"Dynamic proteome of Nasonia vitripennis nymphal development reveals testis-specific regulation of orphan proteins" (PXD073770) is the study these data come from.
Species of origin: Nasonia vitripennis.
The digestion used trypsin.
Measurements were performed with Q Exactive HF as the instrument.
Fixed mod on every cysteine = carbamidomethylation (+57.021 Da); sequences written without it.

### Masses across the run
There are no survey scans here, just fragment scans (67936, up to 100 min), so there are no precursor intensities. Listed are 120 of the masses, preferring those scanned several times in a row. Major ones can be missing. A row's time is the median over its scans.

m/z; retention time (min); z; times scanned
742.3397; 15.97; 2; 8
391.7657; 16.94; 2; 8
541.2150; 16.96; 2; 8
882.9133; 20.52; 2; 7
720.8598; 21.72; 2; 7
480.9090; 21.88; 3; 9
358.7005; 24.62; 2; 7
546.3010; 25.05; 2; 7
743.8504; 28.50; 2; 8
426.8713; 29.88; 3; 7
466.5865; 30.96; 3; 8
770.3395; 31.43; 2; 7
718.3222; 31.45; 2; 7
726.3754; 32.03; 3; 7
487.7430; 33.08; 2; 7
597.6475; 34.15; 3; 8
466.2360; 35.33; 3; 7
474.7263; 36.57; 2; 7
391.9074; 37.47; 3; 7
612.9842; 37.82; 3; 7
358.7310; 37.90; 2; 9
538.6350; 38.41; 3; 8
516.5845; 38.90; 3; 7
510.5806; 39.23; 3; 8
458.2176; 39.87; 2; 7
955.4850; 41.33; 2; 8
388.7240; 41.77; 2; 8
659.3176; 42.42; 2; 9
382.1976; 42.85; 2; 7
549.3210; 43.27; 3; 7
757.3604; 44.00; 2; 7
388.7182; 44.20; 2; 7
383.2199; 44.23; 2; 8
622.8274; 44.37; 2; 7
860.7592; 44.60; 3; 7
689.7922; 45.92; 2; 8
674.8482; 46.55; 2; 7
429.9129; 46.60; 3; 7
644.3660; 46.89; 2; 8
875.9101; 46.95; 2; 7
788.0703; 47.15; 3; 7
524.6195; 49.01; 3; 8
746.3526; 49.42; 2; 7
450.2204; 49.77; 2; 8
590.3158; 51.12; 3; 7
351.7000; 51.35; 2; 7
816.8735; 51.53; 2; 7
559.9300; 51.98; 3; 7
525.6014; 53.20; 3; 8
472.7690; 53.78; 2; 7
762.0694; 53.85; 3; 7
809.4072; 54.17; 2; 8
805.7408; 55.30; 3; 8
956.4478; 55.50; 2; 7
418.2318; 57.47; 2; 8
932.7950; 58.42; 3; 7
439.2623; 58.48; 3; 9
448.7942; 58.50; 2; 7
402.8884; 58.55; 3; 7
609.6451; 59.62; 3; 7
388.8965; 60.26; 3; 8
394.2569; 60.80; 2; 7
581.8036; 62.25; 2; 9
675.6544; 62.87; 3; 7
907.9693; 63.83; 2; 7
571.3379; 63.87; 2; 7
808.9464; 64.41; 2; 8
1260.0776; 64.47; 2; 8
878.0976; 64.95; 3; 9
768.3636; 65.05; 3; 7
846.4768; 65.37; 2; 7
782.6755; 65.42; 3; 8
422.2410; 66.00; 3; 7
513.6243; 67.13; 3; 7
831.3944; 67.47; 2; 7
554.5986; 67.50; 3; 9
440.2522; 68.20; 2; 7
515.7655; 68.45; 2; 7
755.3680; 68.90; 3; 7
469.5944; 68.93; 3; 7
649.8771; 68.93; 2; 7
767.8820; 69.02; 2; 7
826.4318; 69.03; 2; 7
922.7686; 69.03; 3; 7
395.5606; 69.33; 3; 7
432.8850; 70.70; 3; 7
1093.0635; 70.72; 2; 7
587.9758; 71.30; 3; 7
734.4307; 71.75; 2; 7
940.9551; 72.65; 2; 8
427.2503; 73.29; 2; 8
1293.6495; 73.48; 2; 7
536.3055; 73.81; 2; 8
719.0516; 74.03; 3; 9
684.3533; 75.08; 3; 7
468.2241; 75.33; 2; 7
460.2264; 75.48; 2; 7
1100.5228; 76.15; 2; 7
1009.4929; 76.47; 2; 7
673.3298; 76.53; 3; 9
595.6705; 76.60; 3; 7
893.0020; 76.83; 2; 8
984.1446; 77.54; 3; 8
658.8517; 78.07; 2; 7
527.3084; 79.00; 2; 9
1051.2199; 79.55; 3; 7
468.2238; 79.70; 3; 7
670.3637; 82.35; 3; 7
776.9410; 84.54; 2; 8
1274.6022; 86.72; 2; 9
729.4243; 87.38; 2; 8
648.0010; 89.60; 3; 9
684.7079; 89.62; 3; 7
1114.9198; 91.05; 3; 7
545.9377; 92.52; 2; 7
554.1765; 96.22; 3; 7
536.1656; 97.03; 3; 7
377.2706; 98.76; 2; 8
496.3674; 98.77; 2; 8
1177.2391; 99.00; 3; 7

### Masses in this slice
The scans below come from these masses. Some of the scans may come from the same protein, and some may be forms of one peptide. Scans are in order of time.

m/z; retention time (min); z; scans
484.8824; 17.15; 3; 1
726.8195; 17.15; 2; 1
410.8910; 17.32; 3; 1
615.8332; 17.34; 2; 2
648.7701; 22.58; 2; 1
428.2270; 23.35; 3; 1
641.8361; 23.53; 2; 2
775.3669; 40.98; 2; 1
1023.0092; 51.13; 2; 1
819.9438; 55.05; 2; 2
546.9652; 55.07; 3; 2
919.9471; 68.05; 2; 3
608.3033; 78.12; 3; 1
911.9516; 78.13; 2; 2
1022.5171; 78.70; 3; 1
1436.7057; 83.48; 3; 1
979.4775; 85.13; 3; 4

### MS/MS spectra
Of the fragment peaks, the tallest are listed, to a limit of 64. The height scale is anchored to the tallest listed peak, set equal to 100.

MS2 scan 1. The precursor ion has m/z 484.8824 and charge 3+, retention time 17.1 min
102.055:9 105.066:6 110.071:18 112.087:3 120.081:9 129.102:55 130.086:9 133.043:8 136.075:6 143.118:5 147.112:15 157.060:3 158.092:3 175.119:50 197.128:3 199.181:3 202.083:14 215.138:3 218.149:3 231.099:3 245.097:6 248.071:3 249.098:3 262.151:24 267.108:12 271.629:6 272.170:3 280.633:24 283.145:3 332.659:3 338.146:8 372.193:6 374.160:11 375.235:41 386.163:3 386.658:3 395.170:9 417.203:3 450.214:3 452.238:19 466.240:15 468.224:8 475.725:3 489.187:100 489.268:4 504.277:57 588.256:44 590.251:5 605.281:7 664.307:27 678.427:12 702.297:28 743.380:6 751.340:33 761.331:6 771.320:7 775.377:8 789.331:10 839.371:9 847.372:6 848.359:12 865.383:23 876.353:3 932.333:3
First choice: RGCDVNSCEISR [99%]
Fragment ions:
102.055  Imm-E
112.087  Imm-R-NH3
133.043  Imm-C(cam)
158.092  y1-NH3
175.119  y1
202.083  int NS
245.097  b4^2
248.071  int SC
262.151  y2
332.659  y5^2
374.160  b3
375.235  y3
386.163  b7-H2O^2
386.658  b7-NH3^2
395.170  b7^2
489.187  b4
504.277  y4
588.256  b5
664.307  y5
702.297  b6
751.340  y6
761.331  a7
771.320  b7-H2O
789.331  b7
847.372  y7-H2O
848.359  y7-NH3
865.383  y7
932.333  b8-NH3

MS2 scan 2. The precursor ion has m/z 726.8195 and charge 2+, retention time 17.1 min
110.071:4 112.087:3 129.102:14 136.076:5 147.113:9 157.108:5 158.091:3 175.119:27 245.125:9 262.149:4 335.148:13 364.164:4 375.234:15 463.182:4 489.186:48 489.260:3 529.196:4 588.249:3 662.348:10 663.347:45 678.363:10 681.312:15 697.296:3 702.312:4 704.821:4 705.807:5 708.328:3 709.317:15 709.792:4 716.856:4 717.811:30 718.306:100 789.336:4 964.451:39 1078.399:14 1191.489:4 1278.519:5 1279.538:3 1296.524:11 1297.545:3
Same neutral mass as scan 1, in a different charge state and at about the same time. Recurring here: scan 1's b4, b5, b7, y1, y2 and y3.
First choice: RGCDVNSCEISR [99%]
Fragment ions:
112.087  Imm-R-NH3
157.108  y1-H2O
158.091  y1-NH3
175.119  y1
245.125  y2-NH3
262.149  y2
375.234  y3
489.186  b4
588.249  b5
717.811  precursor-H2O^2
718.306  precursor-NH3^2
789.336  b7
964.451  y8
1078.399  b9
1191.489  b10
1278.519  b11
1296.524  y11

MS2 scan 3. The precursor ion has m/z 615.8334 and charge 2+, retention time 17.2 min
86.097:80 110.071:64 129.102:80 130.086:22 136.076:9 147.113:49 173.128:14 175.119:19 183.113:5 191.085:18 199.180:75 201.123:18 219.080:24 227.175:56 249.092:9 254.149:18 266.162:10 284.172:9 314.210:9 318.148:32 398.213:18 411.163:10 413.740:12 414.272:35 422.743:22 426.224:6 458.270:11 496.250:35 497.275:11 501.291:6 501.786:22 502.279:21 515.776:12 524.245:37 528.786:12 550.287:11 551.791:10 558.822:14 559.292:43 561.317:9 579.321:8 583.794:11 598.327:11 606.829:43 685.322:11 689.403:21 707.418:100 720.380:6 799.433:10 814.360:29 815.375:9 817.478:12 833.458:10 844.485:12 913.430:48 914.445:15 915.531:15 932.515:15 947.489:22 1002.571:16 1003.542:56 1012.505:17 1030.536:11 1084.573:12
First choice: ISADHPLVGGHK [99%]
Fragment ions:
86.097  Imm-L/I
110.071  Imm-H
129.102  y1-H2O
130.086  y1-NH3
147.113  y1
173.128  a2
183.113  b2-H2O
201.123  b2
254.149  b3-H2O
266.162  y2-H2O
284.172  y2
398.213  y4
411.163  int SADH
422.743  y8^2
496.250  a5
497.275  y5
515.776  y10^2
524.245  b5
550.287  y11-H2O^2
559.292  y11^2
561.317  int PLVGGH
606.829  precursor-H2O^2
707.418  y7
833.458  b8
844.485  y8
947.489  b10
1030.536  y10
Probably co-isolated: M(+15.99)AVVECVNHR (2+, m/z 615.79): y1 175.119, b2 219.080, b3 318.148, y3 426.224, y5 685.322, y6 814.360, y7 913.430, y8 1012.505

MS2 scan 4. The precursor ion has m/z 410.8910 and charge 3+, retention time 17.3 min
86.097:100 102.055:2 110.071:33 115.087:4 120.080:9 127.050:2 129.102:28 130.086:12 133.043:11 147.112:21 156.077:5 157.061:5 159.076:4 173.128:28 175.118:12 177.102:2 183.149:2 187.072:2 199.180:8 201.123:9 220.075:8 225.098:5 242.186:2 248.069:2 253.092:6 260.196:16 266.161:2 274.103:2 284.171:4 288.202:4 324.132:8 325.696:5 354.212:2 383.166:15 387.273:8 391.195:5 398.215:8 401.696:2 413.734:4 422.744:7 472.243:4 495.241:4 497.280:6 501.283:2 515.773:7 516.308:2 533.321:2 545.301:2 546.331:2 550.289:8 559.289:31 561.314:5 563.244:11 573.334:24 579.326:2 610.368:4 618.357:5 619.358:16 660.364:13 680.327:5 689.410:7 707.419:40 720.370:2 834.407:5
The same neutral mass as scan 3, in a different charge state and at about the same time. Shared peaks include scan 3's y1, y2, y4, y5, y7, y8^2, y10^2 and y11^2.
First choice: ISADHPLVGGHK [99%]
Fragment ions:
86.097  Imm-L/I
110.071  Imm-H
129.102  y1-H2O
130.086  y1-NH3
147.112  y1
159.076  int SA
173.128  a2
187.072  int AD
201.123  b2
225.098  int DH-CO
253.092  int DH
266.161  y2-H2O
274.103  int SAD
284.171  y2
324.132  int ADH
354.212  y7^2
398.215  y4
422.744  y8^2
497.280  y5
515.773  y10^2
550.289  y11-H2O^2
559.289  y11^2
561.314  int PLVGGH
610.368  y6
707.419  y7

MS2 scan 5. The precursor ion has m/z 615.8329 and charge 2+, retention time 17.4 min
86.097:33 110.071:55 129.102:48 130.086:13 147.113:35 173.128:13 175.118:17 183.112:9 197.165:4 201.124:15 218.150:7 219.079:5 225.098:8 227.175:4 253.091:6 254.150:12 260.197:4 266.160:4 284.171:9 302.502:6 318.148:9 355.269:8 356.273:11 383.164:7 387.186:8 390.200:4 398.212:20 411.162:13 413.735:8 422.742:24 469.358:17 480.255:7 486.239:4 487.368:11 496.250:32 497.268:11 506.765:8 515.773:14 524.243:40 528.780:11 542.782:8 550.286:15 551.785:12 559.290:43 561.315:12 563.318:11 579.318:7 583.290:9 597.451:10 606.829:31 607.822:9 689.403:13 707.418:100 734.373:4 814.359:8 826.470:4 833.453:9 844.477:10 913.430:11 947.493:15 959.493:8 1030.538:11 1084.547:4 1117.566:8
Same neutral mass as scan 4, at another charge and at about the same time. Recurring here: scan 4's b2, y1, y2, y4, y7, y8^2, y10^2 and y11^2.
First choice: ISADHPLVGGHK [99%]
Fragment ions:
86.097  Imm-L/I
110.071  Imm-H
129.102  y1-H2O
130.086  y1-NH3
147.113  y1
173.128  a2
183.112  b2-H2O
201.124  b2
225.098  int DH-CO
253.091  int DH
254.150  b3-H2O
266.160  y2-H2O
284.171  y2
387.186  b4
398.212  y4
411.162  int SADH
422.742  y8^2
480.255  y9^2
496.250  a5
506.765  y10-H2O^2
515.773  y10^2
524.243  b5
542.782  b11^2
550.286  y11-H2O^2
559.290  y11^2
561.315  int PLVGGH
606.829  precursor-H2O^2
707.418  y7
734.373  b7
833.453  b8
844.477  y8
947.493  b10
959.493  y9
1030.538  y10
1084.547  b11
1117.566  y11

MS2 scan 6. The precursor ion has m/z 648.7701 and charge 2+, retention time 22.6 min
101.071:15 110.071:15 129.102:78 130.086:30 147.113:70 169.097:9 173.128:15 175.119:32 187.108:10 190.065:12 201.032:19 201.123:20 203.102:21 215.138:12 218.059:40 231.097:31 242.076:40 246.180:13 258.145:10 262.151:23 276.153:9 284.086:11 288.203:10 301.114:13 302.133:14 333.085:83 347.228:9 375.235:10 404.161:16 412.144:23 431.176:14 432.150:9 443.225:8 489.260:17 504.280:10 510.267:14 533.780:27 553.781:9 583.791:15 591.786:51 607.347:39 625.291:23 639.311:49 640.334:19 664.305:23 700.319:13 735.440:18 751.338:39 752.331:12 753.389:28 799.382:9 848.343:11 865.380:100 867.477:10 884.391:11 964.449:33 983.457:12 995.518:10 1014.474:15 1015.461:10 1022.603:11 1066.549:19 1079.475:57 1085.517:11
Compared with scan 2, this peptide measures about 156.10 Da lighter. Shared peaks include scan 2's y1, y2, y3 and y8. Moved by the same mass: that scan's b4 to 333.085 (b3 here), b5 to 432.150 (b4 here).
First choice: GCDVNSCEISR [99%]
Fragment ions:
175.119  y1
190.065  a2
218.059  b2
262.151  y2
333.085  b3
375.235  y3
404.161  a4
432.150  b4
504.280  y4
664.305  y5
751.338  y6
865.380  y7
964.449  y8
1079.475  y9

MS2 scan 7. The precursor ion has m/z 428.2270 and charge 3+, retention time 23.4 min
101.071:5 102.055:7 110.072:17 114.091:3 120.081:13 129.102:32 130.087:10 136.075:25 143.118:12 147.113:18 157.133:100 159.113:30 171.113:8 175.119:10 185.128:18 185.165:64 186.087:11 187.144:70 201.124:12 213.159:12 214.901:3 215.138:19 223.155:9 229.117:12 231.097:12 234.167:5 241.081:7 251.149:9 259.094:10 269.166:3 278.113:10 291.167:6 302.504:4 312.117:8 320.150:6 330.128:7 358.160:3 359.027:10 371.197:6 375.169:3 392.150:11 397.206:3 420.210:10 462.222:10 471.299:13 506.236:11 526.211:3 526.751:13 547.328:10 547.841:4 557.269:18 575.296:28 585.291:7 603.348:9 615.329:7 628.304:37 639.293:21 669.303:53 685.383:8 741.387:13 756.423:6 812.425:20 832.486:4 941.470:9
First choice: IVEEAIAHEGSK [99%]
Fragment ions:
102.055  Imm-E
110.072  Imm-H
129.102  y1-H2O
130.087  y1-NH3
147.113  y1
185.165  a2
213.159  b2
291.167  y3
312.117  int EEA-H2O
330.128  int EEA
358.160  int VEE
371.197  y7^2
420.210  y4
526.751  y10-H2O^2
557.269  y5
585.291  y11^2
628.304  y6
741.387  y7
812.425  y8
941.470  y9

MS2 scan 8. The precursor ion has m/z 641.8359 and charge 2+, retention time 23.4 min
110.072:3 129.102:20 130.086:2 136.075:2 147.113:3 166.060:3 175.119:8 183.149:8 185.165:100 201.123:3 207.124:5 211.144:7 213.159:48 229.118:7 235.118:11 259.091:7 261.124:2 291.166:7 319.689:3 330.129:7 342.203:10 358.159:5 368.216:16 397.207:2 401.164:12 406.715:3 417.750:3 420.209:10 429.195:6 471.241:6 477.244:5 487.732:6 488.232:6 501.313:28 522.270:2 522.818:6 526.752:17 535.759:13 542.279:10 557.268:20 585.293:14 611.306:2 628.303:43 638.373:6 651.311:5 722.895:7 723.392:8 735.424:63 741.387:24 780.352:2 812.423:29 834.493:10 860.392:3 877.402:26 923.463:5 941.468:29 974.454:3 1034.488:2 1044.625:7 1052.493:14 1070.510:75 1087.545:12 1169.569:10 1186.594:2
Same neutral mass as scan 7, at another charge and at about the same time. Shared peaks include scan 7's y3, y4, y5, y6, y7, y8, y9 and y11^2.
First choice: IVEEAIAHEGSK [99%]
Fragment ions:
110.072  Imm-H
129.102  y1-H2O
130.086  y1-NH3
147.113  y1
185.165  a2
201.123  int VE-CO
213.159  b2
229.118  int VE
259.091  int EE
291.166  y3
330.129  int EEA
342.203  b3
358.159  int VEE
406.715  y8^2
420.209  y4
429.195  int VEEA
471.241  b4
526.752  y10-H2O^2
535.759  y10^2
542.279  b5
557.268  y5
585.293  y11^2
628.303  y6
741.387  y7
812.423  y8
923.463  y9-H2O
941.468  y9
1052.493  y10-H2O
1070.510  y10
1169.569  y11
Probably co-isolated: KANYPTSDPIVPHPTKR (3+, m/z 641.01): y1 175.119, b4 477.244, y4 501.313, y5 638.373, y6 735.424, y7 834.493, b8 877.402, b9 974.454, y9 1044.625, b10 1087.545

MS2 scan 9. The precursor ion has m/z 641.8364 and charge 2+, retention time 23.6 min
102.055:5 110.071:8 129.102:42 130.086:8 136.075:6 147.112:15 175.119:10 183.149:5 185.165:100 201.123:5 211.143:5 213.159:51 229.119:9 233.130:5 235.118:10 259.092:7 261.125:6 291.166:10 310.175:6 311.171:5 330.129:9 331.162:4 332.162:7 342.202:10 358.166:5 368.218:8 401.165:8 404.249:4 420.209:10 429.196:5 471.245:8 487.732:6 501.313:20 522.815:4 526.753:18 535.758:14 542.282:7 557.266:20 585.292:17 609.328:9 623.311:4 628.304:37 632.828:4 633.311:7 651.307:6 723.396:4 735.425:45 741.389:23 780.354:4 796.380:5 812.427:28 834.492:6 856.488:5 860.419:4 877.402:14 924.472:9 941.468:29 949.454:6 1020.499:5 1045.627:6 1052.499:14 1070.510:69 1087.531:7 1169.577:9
The same neutral mass as scan 7, at another charge and at about the same time. The peaks in common include that scan's y3, y4, y5, y6, y7, y8, y9 and y11^2.
First choice: IVEEAIAHEGSK [99%]
Fragment ions:
102.055  Imm-E
110.071  Imm-H
129.102  y1-H2O
130.086  y1-NH3
147.112  y1
185.165  a2
201.123  int VE-CO
213.159  b2
229.119  int VE
259.092  int EE
291.166  y3
330.129  int EEA
342.202  b3
420.209  y4
429.196  int VEEA
471.245  b4
526.753  y10-H2O^2
535.758  y10^2
542.282  b5
557.266  y5
585.292  y11^2
628.304  y6
632.828  precursor-H2O^2
741.389  y7
812.427  y8
941.468  y9
1052.499  y10-H2O
1070.510  y10
1169.577  y11
Probably co-isolated: KANYPTSDPIVPHPTKR (3+, m/z 641.01): y1 175.119, y4 501.313, y6 735.425, y7 834.492, b8 877.402

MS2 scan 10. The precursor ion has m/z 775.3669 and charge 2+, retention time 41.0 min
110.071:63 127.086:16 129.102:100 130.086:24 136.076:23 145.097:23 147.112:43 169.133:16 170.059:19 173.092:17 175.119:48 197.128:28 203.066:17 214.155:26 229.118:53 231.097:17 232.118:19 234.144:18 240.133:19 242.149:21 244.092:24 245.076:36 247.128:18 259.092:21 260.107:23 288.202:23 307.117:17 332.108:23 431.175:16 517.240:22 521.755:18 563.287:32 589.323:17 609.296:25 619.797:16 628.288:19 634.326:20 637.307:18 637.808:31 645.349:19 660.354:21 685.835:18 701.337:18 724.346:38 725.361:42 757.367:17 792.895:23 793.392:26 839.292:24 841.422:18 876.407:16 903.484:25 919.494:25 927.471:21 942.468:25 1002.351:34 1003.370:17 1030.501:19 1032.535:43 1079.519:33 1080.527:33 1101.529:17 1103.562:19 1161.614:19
First choice: SSSPVDKESLASDEV [90%]
Fragment ions:
229.118  y2-H2O
244.092  b3-H2O
247.128  y2
431.175  y4-H2O
701.337  b7
1030.501  b10
1101.529  b11
Probably co-isolated: MQKEITALAPSTMK (2+, m/z 774.91): y1 147.112, b2 260.107, b4 517.240, y5 563.287, y6 634.326, y9 919.494, y11 1161.614

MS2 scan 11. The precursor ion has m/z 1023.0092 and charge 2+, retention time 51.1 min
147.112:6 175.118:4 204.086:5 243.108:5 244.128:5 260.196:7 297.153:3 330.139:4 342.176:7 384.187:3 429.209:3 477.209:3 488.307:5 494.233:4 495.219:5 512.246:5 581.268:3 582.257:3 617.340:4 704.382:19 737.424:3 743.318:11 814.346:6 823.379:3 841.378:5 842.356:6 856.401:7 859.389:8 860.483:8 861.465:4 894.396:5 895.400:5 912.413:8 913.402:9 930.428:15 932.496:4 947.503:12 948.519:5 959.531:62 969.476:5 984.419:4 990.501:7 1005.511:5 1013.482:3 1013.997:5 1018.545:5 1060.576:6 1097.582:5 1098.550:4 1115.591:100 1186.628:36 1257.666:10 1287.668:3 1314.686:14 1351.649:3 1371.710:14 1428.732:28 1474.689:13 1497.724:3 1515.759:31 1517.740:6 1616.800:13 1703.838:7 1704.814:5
First choice: VGANSTSGGGAAPASGVSEDILK [99%]
Fragment ions:
147.112  y1
243.108  int GAN
244.128  int SGV
260.196  y2
297.153  int GAAP
330.139  int GANS
342.176  b4
429.209  b5
488.307  y4
512.246  b6-H2O
704.382  y6
841.378  b11-H2O
842.356  b11-NH3
859.389  b11
912.413  b12-H2O
913.402  b12-NH3
930.428  b12
947.503  y9
1013.997  precursor-H2O^2
1018.545  y10
1097.582  y11-H2O
1115.591  y11
1186.628  y12
1257.666  y13
1314.686  y14
1371.710  y15
1428.732  y16
1515.759  y17
1616.800  y18
1703.838  y19

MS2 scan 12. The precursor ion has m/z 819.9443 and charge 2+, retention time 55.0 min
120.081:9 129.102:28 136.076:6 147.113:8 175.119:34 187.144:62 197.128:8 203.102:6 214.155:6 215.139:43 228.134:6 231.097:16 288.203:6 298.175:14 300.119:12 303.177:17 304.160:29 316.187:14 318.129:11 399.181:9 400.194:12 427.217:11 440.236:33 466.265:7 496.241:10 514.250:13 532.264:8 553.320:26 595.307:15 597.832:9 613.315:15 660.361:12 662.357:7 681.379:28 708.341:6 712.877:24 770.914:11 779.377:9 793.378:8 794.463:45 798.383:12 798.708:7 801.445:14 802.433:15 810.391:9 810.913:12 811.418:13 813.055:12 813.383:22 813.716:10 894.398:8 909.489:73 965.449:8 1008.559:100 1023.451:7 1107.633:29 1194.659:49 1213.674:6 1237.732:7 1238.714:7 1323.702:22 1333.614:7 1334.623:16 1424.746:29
First choice: TLTESVVDLQLHQR [99%]
Fragment ions:
175.119  y1
187.144  a2
197.128  b2-H2O
203.102  int TE-CO
215.139  b2
231.097  int TE
298.175  b3-H2O
300.119  int TES-H2O
303.177  y2
316.187  b3
318.129  int TES
427.217  b4-H2O
440.236  y3
514.250  b5-H2O
532.264  b5
553.320  y4
597.832  y10^2
613.315  b6-H2O
662.357  y11^2
681.379  y5
712.877  y12^2
794.463  y6
909.489  y7
1008.559  y8
1107.633  y9
1194.659  y10
1323.702  y11
1424.746  y12

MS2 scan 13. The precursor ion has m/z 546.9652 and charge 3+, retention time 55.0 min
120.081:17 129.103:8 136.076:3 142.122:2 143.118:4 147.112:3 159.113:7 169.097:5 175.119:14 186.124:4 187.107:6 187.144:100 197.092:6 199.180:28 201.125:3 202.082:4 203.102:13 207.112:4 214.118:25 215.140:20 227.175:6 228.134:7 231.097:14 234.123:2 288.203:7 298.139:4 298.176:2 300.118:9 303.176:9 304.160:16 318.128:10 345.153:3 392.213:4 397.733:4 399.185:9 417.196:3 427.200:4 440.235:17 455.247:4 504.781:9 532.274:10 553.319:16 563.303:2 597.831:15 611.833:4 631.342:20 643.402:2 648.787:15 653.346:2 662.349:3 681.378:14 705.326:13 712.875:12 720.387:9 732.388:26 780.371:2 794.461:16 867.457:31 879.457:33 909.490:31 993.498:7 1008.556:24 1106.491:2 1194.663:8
The same neutral mass as scan 12, at another charge and at about the same time. Recurring here: that scan's y5, y6, y7, y8, y10, y10^2, y11^2 and y12^2.
First choice: TLTESVVDLQLHQR [99%]
Fragment ions:
159.113  int SV-CO
169.097  int SV-H2O
175.119  y1
187.107  int SV
187.144  a2
203.102  int TE-CO
215.140  b2
231.097  int TE
298.176  b3-H2O
300.118  int TES-H2O
303.176  y2
318.128  int TES
397.733  y6^2
417.196  int TESV
440.235  y3
455.247  y7^2
504.781  y8^2
553.319  y4
597.831  y10^2
653.346  y11-H2O^2
662.349  y11^2
681.378  y5
712.875  y12^2
794.461  y6
909.490  y7
1008.556  y8
1194.663  y10

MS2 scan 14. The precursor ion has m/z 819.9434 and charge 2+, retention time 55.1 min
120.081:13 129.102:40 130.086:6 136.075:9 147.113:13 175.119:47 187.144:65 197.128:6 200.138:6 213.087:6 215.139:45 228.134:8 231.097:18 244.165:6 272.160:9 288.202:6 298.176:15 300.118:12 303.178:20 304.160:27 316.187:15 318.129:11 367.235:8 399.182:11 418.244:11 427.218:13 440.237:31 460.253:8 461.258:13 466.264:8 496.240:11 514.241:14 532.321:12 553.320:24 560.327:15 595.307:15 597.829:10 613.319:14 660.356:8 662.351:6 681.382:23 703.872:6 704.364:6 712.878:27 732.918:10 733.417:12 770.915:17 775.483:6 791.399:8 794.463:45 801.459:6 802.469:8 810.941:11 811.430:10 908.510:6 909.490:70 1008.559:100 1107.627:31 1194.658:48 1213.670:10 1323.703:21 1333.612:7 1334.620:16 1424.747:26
The same neutral mass as scan 13, at another charge and at about the same time. Shared peaks include that scan's y5, y6, y7, y8, y10, y10^2, y11^2 and y12^2.
First choice: TLTESVVDLQLHQR [99%]
Fragment ions:
175.119  y1
187.144  a2
197.128  b2-H2O
213.087  int TE-H2O
215.139  b2
231.097  int TE
298.176  b3-H2O
300.118  int TES-H2O
303.178  y2
316.187  b3
318.129  int TES
427.218  b4-H2O
440.237  y3
553.320  y4
597.829  y10^2
613.319  b6-H2O
662.351  y11^2
681.382  y5
703.872  y12-H2O^2
704.364  y12-NH3^2
712.878  y12^2
794.463  y6
810.941  precursor-H2O^2
811.430  precursor-NH3^2
909.490  y7
1008.559  y8
1107.627  y9
1194.658  y10
1323.703  y11
1424.747  y12

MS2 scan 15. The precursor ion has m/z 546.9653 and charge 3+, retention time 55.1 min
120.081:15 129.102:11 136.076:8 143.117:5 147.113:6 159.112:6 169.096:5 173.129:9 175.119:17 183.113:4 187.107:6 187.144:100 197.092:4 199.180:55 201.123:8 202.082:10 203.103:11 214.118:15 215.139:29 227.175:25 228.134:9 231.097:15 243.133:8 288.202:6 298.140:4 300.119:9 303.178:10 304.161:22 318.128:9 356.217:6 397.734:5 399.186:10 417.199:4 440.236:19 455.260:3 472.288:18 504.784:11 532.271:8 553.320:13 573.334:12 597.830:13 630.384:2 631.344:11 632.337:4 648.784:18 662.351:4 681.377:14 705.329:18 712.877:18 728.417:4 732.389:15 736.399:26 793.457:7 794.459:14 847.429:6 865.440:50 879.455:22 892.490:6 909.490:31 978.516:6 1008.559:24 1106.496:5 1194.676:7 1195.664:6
Same neutral mass as scan 12, at another charge and at about the same time. The peaks in common include that scan's y4, y5, y6, y7, y8, y10^2, y11^2 and y12^2.
First choice: TLTESVVDLQLHQR [99%]
Fragment ions:
175.119  y1
187.144  a2
215.139  b2
300.119  int TES-H2O
303.178  y2
318.128  int TES
397.734  y6^2
417.199  int TESV
440.236  y3
504.784  y8^2
553.320  y4
597.830  y10^2
662.351  y11^2
681.377  y5
712.877  y12^2
794.459  y6
909.490  y7
1008.559  y8
Probably co-isolated: LLEYTPSLR (2+, m/z 546.31): b2 227.175, y2 288.202, b3 356.217, y4 472.288, y5 573.334, y6 736.399, y7 865.440

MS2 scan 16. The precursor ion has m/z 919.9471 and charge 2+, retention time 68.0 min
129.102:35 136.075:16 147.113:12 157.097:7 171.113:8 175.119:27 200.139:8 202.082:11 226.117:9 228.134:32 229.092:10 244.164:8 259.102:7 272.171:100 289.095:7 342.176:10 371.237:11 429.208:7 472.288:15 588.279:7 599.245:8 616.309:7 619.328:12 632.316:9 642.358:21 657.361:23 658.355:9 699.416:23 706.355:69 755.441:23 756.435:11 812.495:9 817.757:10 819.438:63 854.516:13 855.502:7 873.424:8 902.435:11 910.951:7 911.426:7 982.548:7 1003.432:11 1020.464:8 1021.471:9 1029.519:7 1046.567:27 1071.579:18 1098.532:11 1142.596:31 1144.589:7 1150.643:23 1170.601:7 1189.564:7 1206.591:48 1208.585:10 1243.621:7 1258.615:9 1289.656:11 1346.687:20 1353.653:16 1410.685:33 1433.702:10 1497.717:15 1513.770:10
First choice: LNNSGFCQVISM(+15.99)TVPR [99%]
Fragment ions:
175.119  y1
200.139  a2
202.082  int NS
228.134  b2
229.092  int NN
259.102  int NSG
272.171  y2
289.095  int CQ
342.176  b3
371.237  y3
429.208  b4
472.288  y4
619.328  y5
642.358  y6-CH4SO
706.355  y6
755.441  y7-CH4SO
819.438  y7
910.951  precursor-H2O^2
911.426  precursor-NH3^2
1003.432  b9-NH3
1020.464  b9
1021.471  b9 iso1
1046.567  y9
1142.596  y10-CH4SO
1189.564  y10-NH3
1206.591  y10
1346.687  y12-CH4SO
1353.653  y11
1410.685  y12
1497.717  y13

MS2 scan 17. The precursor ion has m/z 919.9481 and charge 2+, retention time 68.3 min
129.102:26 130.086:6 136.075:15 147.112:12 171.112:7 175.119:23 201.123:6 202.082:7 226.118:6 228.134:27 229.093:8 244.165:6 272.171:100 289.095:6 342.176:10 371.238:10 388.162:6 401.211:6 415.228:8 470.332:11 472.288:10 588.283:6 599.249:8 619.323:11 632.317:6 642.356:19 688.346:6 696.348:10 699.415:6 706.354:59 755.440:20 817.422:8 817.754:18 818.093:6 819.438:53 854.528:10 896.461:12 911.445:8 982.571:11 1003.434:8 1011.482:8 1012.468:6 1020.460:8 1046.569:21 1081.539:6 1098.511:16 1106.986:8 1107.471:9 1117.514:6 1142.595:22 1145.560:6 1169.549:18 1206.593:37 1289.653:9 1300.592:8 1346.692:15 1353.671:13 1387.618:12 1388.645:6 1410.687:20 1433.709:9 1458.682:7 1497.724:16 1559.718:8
The same precursor as scan 16 and at about the same time. The peaks in common include that scan's y5, y6, y7, y9, y10, y11, y12 and y13.
First choice: LNNSGFCQVISM(+15.99)TVPR [99%]
Fragment ions:
175.119  y1
201.123  int IS
202.082  int NS
228.134  b2
229.093  int NN
272.171  y2
289.095  int CQ
342.176  b3
371.238  y3
388.162  int CQV
472.288  y4
619.323  y5
642.356  y6-CH4SO
688.346  y6-H2O
706.354  y6
755.440  y7-CH4SO
819.438  y7
982.571  y9-CH4SO
1003.434  b9-NH3
1020.460  b9
1046.569  y9
1142.595  y10-CH4SO
1206.593  y10
1346.692  y12-CH4SO
1353.671  y11
1410.687  y12
1433.709  y13-CH4SO
1497.724  y13

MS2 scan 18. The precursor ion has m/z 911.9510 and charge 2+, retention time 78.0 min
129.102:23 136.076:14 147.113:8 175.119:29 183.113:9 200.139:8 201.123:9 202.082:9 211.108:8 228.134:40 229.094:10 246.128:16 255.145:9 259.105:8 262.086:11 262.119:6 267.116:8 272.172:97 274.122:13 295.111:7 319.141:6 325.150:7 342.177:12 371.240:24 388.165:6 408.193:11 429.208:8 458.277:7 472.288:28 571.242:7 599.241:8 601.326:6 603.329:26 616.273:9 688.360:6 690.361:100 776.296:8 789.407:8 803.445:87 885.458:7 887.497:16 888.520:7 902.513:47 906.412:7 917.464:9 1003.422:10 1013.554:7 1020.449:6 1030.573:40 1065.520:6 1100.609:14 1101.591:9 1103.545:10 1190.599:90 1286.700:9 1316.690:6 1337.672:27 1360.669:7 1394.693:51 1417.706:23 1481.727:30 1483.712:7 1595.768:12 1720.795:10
Against scan 16, the neutral mass is about 15.99 Da lighter. Recurring here: scan 16's b2, b3, b4, b9, y1, y2, y3 and y4. Moved by the same mass: scan 16's y5 to 603.329, y6 to 690.361, y7 to 803.445, y9 to 1030.573, y10 to 1190.599.
First choice: LNNSGFCQVISMTVPR [99%]
Fragment ions:
175.119  y1
183.113  int IS-H2O
200.139  a2
201.123  int IS
202.082  int NS
211.108  b2-NH3
228.134  b2
229.094  int NN
255.145  y2-NH3
259.105  int NSG
272.172  y2
325.150  b3-NH3
342.177  b3
371.240  y3
388.165  int CQV
429.208  b4
472.288  y4
603.329  y5
616.273  b6-NH3
690.361  y6
776.296  b7-NH3
803.445  y7
902.513  y8
1003.422  b9-NH3
1013.554  y9-NH3
1020.449  b9
1030.573  y9
1190.599  y10
1337.672  y11
1394.693  y12
1481.727  y13
1595.768  y14

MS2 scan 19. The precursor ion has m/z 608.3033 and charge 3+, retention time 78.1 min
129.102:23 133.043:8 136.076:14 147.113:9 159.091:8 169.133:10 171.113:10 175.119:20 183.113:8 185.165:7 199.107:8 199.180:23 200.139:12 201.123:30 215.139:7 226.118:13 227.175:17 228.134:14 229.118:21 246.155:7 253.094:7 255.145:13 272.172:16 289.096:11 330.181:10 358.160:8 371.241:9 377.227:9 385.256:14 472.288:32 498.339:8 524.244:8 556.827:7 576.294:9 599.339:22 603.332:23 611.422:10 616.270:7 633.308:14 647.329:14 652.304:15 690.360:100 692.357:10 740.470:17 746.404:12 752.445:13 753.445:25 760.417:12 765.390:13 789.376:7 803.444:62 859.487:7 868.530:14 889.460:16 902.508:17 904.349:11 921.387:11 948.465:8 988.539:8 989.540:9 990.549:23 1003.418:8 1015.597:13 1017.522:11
Same neutral mass as scan 18, at another charge and at about the same time. Shared peaks include that scan's y1, y2, y3, y4, y5, y6, y7 and y8.
First choice: LNNSGFCQVISMTVPR [99%]
Fragment ions:
133.043  Imm-C(cam)
175.119  y1
200.139  a2
228.134  b2
255.145  y2-NH3
272.172  y2
371.241  y3
472.288  y4
603.332  y5
616.270  b6-NH3
690.360  y6
789.376  y14-H2O^2
803.444  y7
902.508  y8
921.387  b8

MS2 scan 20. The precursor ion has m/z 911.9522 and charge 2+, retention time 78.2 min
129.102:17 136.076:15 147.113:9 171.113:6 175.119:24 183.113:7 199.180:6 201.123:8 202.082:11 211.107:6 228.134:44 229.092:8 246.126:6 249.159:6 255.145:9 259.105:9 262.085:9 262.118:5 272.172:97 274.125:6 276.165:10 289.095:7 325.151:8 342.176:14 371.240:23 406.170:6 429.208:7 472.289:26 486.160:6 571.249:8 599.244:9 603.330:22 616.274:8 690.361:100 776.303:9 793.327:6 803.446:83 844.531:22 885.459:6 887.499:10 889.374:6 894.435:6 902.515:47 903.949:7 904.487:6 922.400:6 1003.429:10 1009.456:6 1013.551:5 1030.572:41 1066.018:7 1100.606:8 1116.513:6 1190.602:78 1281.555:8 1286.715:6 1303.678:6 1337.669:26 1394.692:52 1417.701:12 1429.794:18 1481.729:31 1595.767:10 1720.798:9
The same neutral mass as scan 19, at another charge and at about the same time. Recurring here: scan 19's y1, y2, y3, y4, y5, y6, y7 and y8.
First choice: LNNSGFCQVISMTVPR [99%]
Fragment ions:
175.119  y1
183.113  int IS-H2O
201.123  int IS
202.082  int NS
211.107  b2-NH3
228.134  b2
229.092  int NN
255.145  y2-NH3
259.105  int NSG
272.172  y2
289.095  int CQ
325.151  b3-NH3
342.176  b3
371.240  y3
406.170  int NSGF
429.208  b4
472.289  y4
603.330  y5
616.274  b6-NH3
690.361  y6
776.303  b7-NH3
793.327  b7
803.446  y7
902.515  y8
1003.429  b9-NH3
1013.551  y9-NH3
1030.572  y9
1116.513  b10-NH3
1190.602  y10
1337.669  y11
1394.692  y12
1481.729  y13
1595.767  y14

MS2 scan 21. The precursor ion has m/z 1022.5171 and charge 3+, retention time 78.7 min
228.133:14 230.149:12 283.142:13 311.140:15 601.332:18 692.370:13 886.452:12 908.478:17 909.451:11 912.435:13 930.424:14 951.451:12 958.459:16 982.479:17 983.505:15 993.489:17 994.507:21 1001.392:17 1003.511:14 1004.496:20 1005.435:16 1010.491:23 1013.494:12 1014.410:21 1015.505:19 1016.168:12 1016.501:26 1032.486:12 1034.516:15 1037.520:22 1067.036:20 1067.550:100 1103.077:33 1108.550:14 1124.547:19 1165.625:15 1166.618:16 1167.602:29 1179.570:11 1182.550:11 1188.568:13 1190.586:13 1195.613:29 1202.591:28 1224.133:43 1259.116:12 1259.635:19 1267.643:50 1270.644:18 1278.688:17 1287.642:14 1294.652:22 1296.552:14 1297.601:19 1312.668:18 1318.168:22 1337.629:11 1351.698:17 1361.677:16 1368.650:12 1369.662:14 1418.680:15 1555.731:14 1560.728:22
First choice: VGANSTSGGGAAPASGVSEDILKEFSEEIRK selected as M+2 [90%]
Fragment ions:
228.133  b3
908.478  y7
930.424  b12
983.505  y17^2
1016.168  precursor-NH3^3
1016.501  precursor-NH3^3 iso1
1037.520  y8
1067.550  y19^2
1103.077  y20^2
1165.625  y9
1166.618  y9 iso1
1195.613  y23^2
1224.133  y24^2
1259.116  y25-NH3^2
1267.643  y25^2
1278.688  y10
1318.168  y26^2
1361.677  y27^2
1418.680  y28^2

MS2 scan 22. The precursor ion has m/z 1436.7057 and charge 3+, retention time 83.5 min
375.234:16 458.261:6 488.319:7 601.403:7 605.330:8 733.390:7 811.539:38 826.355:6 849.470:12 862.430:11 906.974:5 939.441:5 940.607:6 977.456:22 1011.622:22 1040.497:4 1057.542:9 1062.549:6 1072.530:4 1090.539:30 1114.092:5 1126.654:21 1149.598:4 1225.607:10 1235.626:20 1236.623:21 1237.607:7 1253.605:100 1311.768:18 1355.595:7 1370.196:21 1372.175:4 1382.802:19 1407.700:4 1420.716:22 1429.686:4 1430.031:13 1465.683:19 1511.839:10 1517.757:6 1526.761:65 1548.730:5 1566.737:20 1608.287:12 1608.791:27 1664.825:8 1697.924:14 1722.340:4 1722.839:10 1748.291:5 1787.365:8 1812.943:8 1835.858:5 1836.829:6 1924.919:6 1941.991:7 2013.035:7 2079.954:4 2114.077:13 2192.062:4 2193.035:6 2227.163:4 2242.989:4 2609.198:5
First choice: KSELFQEDLYPDTPGDTAAITAEDWEAGKDAEPILISLR selected as M+3 [99%]
Fragment ions:
375.234  y3
458.261  b4
488.319  y4
601.403  y5
605.330  b5
733.390  b6
811.539  y7
849.470  y15^2
862.430  b7
906.974  y16^2
977.456  b8
1011.622  y9
1057.542  y19^2
1062.549  a9
1072.530  b9-H2O
1090.539  b9
1114.092  y20^2
1126.654  y10
1149.598  y21^2
1225.607  a10
1253.605  b10
1311.768  y12
1370.196  y26^2
1382.802  y13
1420.716  y27^2
1429.686  precursor-H2O^3
1430.031  precursor-NH3^3
1465.683  b12
1511.839  y14
1517.757  y29-H2O^2
1526.761  y29^2
1548.730  b13-H2O
1566.737  b13
1608.287  y30^2
1608.791  y30^2 iso1
1664.825  y31^2
1697.924  y15
1722.340  y32^2
1722.839  y32^2 iso1
1812.943  y16
1835.858  b16
1941.991  y17
2013.035  y18
2114.077  y19
2192.062  b20
2227.163  y20

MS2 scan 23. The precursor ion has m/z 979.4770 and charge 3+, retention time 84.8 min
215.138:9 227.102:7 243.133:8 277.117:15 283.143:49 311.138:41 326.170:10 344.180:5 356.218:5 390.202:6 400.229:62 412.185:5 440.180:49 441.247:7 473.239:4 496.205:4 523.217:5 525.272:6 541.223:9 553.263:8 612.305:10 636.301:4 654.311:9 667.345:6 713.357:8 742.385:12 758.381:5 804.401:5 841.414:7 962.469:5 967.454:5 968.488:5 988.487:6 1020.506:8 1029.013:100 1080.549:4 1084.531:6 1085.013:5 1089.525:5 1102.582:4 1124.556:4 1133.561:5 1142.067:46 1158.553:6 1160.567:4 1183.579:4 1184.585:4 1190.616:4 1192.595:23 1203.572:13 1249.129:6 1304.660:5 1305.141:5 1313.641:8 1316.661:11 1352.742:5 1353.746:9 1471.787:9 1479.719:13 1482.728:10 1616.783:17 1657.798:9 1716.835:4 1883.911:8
First choice: YFEITPEPPFVHYINTFQTPDPQR [99%]
Fragment ions:
215.138  int IT
227.102  int PE
243.133  int EI
277.117  int FE
283.143  a2
311.138  b2
326.170  int EIT-H2O
344.180  int EIT
390.202  int FEI
400.229  y3
412.185  a3
440.180  b3
441.247  int PPFV
525.272  a4
553.263  b4
612.305  y5
636.301  b5-H2O
654.311  b5
667.345  int PEPPFV
713.357  y6
841.414  y7
988.487  y8
1020.506  y17-NH3^2
1029.013  y17^2
1084.531  y18-H2O^2
1085.013  y18-NH3^2
1089.525  y9
1133.561  y19-NH3^2
1142.067  y19^2
1183.579  y20-H2O^2
1192.595  y20^2
1203.572  y10
1249.129  y21^2
1305.141  y22-NH3^2
1313.641  y22^2
1316.661  y11
1479.719  y12
1616.783  y13

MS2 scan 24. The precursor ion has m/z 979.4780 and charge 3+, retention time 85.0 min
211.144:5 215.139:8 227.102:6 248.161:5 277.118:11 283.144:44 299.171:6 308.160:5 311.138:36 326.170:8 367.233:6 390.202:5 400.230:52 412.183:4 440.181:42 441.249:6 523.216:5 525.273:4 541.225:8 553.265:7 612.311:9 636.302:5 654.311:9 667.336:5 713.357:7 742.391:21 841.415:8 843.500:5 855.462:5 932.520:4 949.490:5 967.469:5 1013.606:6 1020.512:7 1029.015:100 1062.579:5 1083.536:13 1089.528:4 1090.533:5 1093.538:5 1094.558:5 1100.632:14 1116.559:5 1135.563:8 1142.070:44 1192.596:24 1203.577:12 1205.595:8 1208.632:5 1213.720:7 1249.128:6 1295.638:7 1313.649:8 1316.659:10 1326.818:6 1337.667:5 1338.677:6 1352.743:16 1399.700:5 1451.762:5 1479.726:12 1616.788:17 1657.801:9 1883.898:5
The same precursor as scan 23 and at about the same time. Shared peaks include that scan's y11, y12, y13, y17^2, y19^2, y20^2, y21^2 and y22^2.
First choice: YFEITPEPPFVHYINTFQTPDPQR [99%]
Fragment ions:
215.139  int IT
227.102  int PE
277.118  int FE
283.144  a2
311.138  b2
390.202  int FEI
400.230  y3
412.183  a3
440.181  b3
441.249  int PPFV
525.273  a4
553.265  b4
612.311  y5
636.302  b5-H2O
654.311  b5
713.357  y6
841.415  y7
1029.015  y17^2
1089.528  y9
1090.533  y9 iso1
1093.538  y18^2
1142.070  y19^2
1192.596  y20^2
1203.577  y10
1249.128  y21^2
1313.649  y22^2
1316.659  y11
1479.726  y12
1616.788  y13

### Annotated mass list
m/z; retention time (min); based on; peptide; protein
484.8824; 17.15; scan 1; RGCDVNSCEISR; Coronin (A0A7M7QSN5)
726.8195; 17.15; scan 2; RGCDVNSCEISR; Coronin (A0A7M7QSN5)
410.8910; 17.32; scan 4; ISADHPLVGGHK; Coronin (A0A7M7QSN5)
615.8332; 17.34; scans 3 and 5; ISADHPLVGGHK; Coronin (A0A7M7QSN5)
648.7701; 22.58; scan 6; GCDVNSCEISR; Coronin (A0A7M7QSN5)
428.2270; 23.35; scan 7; IVEEAIAHEGSK; Coronin (A0A7M7QSN5)
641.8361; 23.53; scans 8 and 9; IVEEAIAHEGSK; Coronin (A0A7M7QSN5)
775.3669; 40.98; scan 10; SSSPVDKESLASDEV; Coronin (A0A7M7QSN5)
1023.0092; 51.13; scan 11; VGANSTSGGGAAPASGVSEDILK; Coronin (A0A7M7QSN5)
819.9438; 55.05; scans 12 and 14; TLTESVVDLQLHQR; Coronin (A0A7M7QSN5)
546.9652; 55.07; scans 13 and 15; TLTESVVDLQLHQR; Coronin (A0A7M7QSN5)
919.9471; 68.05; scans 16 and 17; LNNSGFCQVISM(+15.99)TVPR; Coronin (A0A7M7QSN5)
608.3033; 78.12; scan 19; LNNSGFCQVISMTVPR; Coronin (A0A7M7QSN5)
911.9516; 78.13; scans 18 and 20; LNNSGFCQVISMTVPR; Coronin (A0A7M7QSN5)
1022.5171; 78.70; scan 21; VGANSTSGGGAAPASGVSEDILKEFSEEIRK selected as M+2; Coronin (A0A7M7QSN5)
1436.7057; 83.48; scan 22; KSELFQEDLYPDTPGDTAAITAEDWEAGKDAEPILISLR selected as M+3; Coronin (A0A7M7QSN5)
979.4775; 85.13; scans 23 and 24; YFEITPEPPFVHYINTFQTPDPQR; Coronin (A0A7M7QSN5)

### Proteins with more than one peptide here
- Scans 1, 2, 3, 4, 5, 6, 7, 8, 9, 10, 11, 12, 13, 14, 15, 16, 17, 18, 19, 20, 21, 22, 23 and 24: 11 peptides of Coronin (100121211, A0A7M7QSN5). These scans cover residues 70-81, 119-132, 208-219, 291-314, 322-333, 337-391, 418-448 and 480-494 of its 494 residues.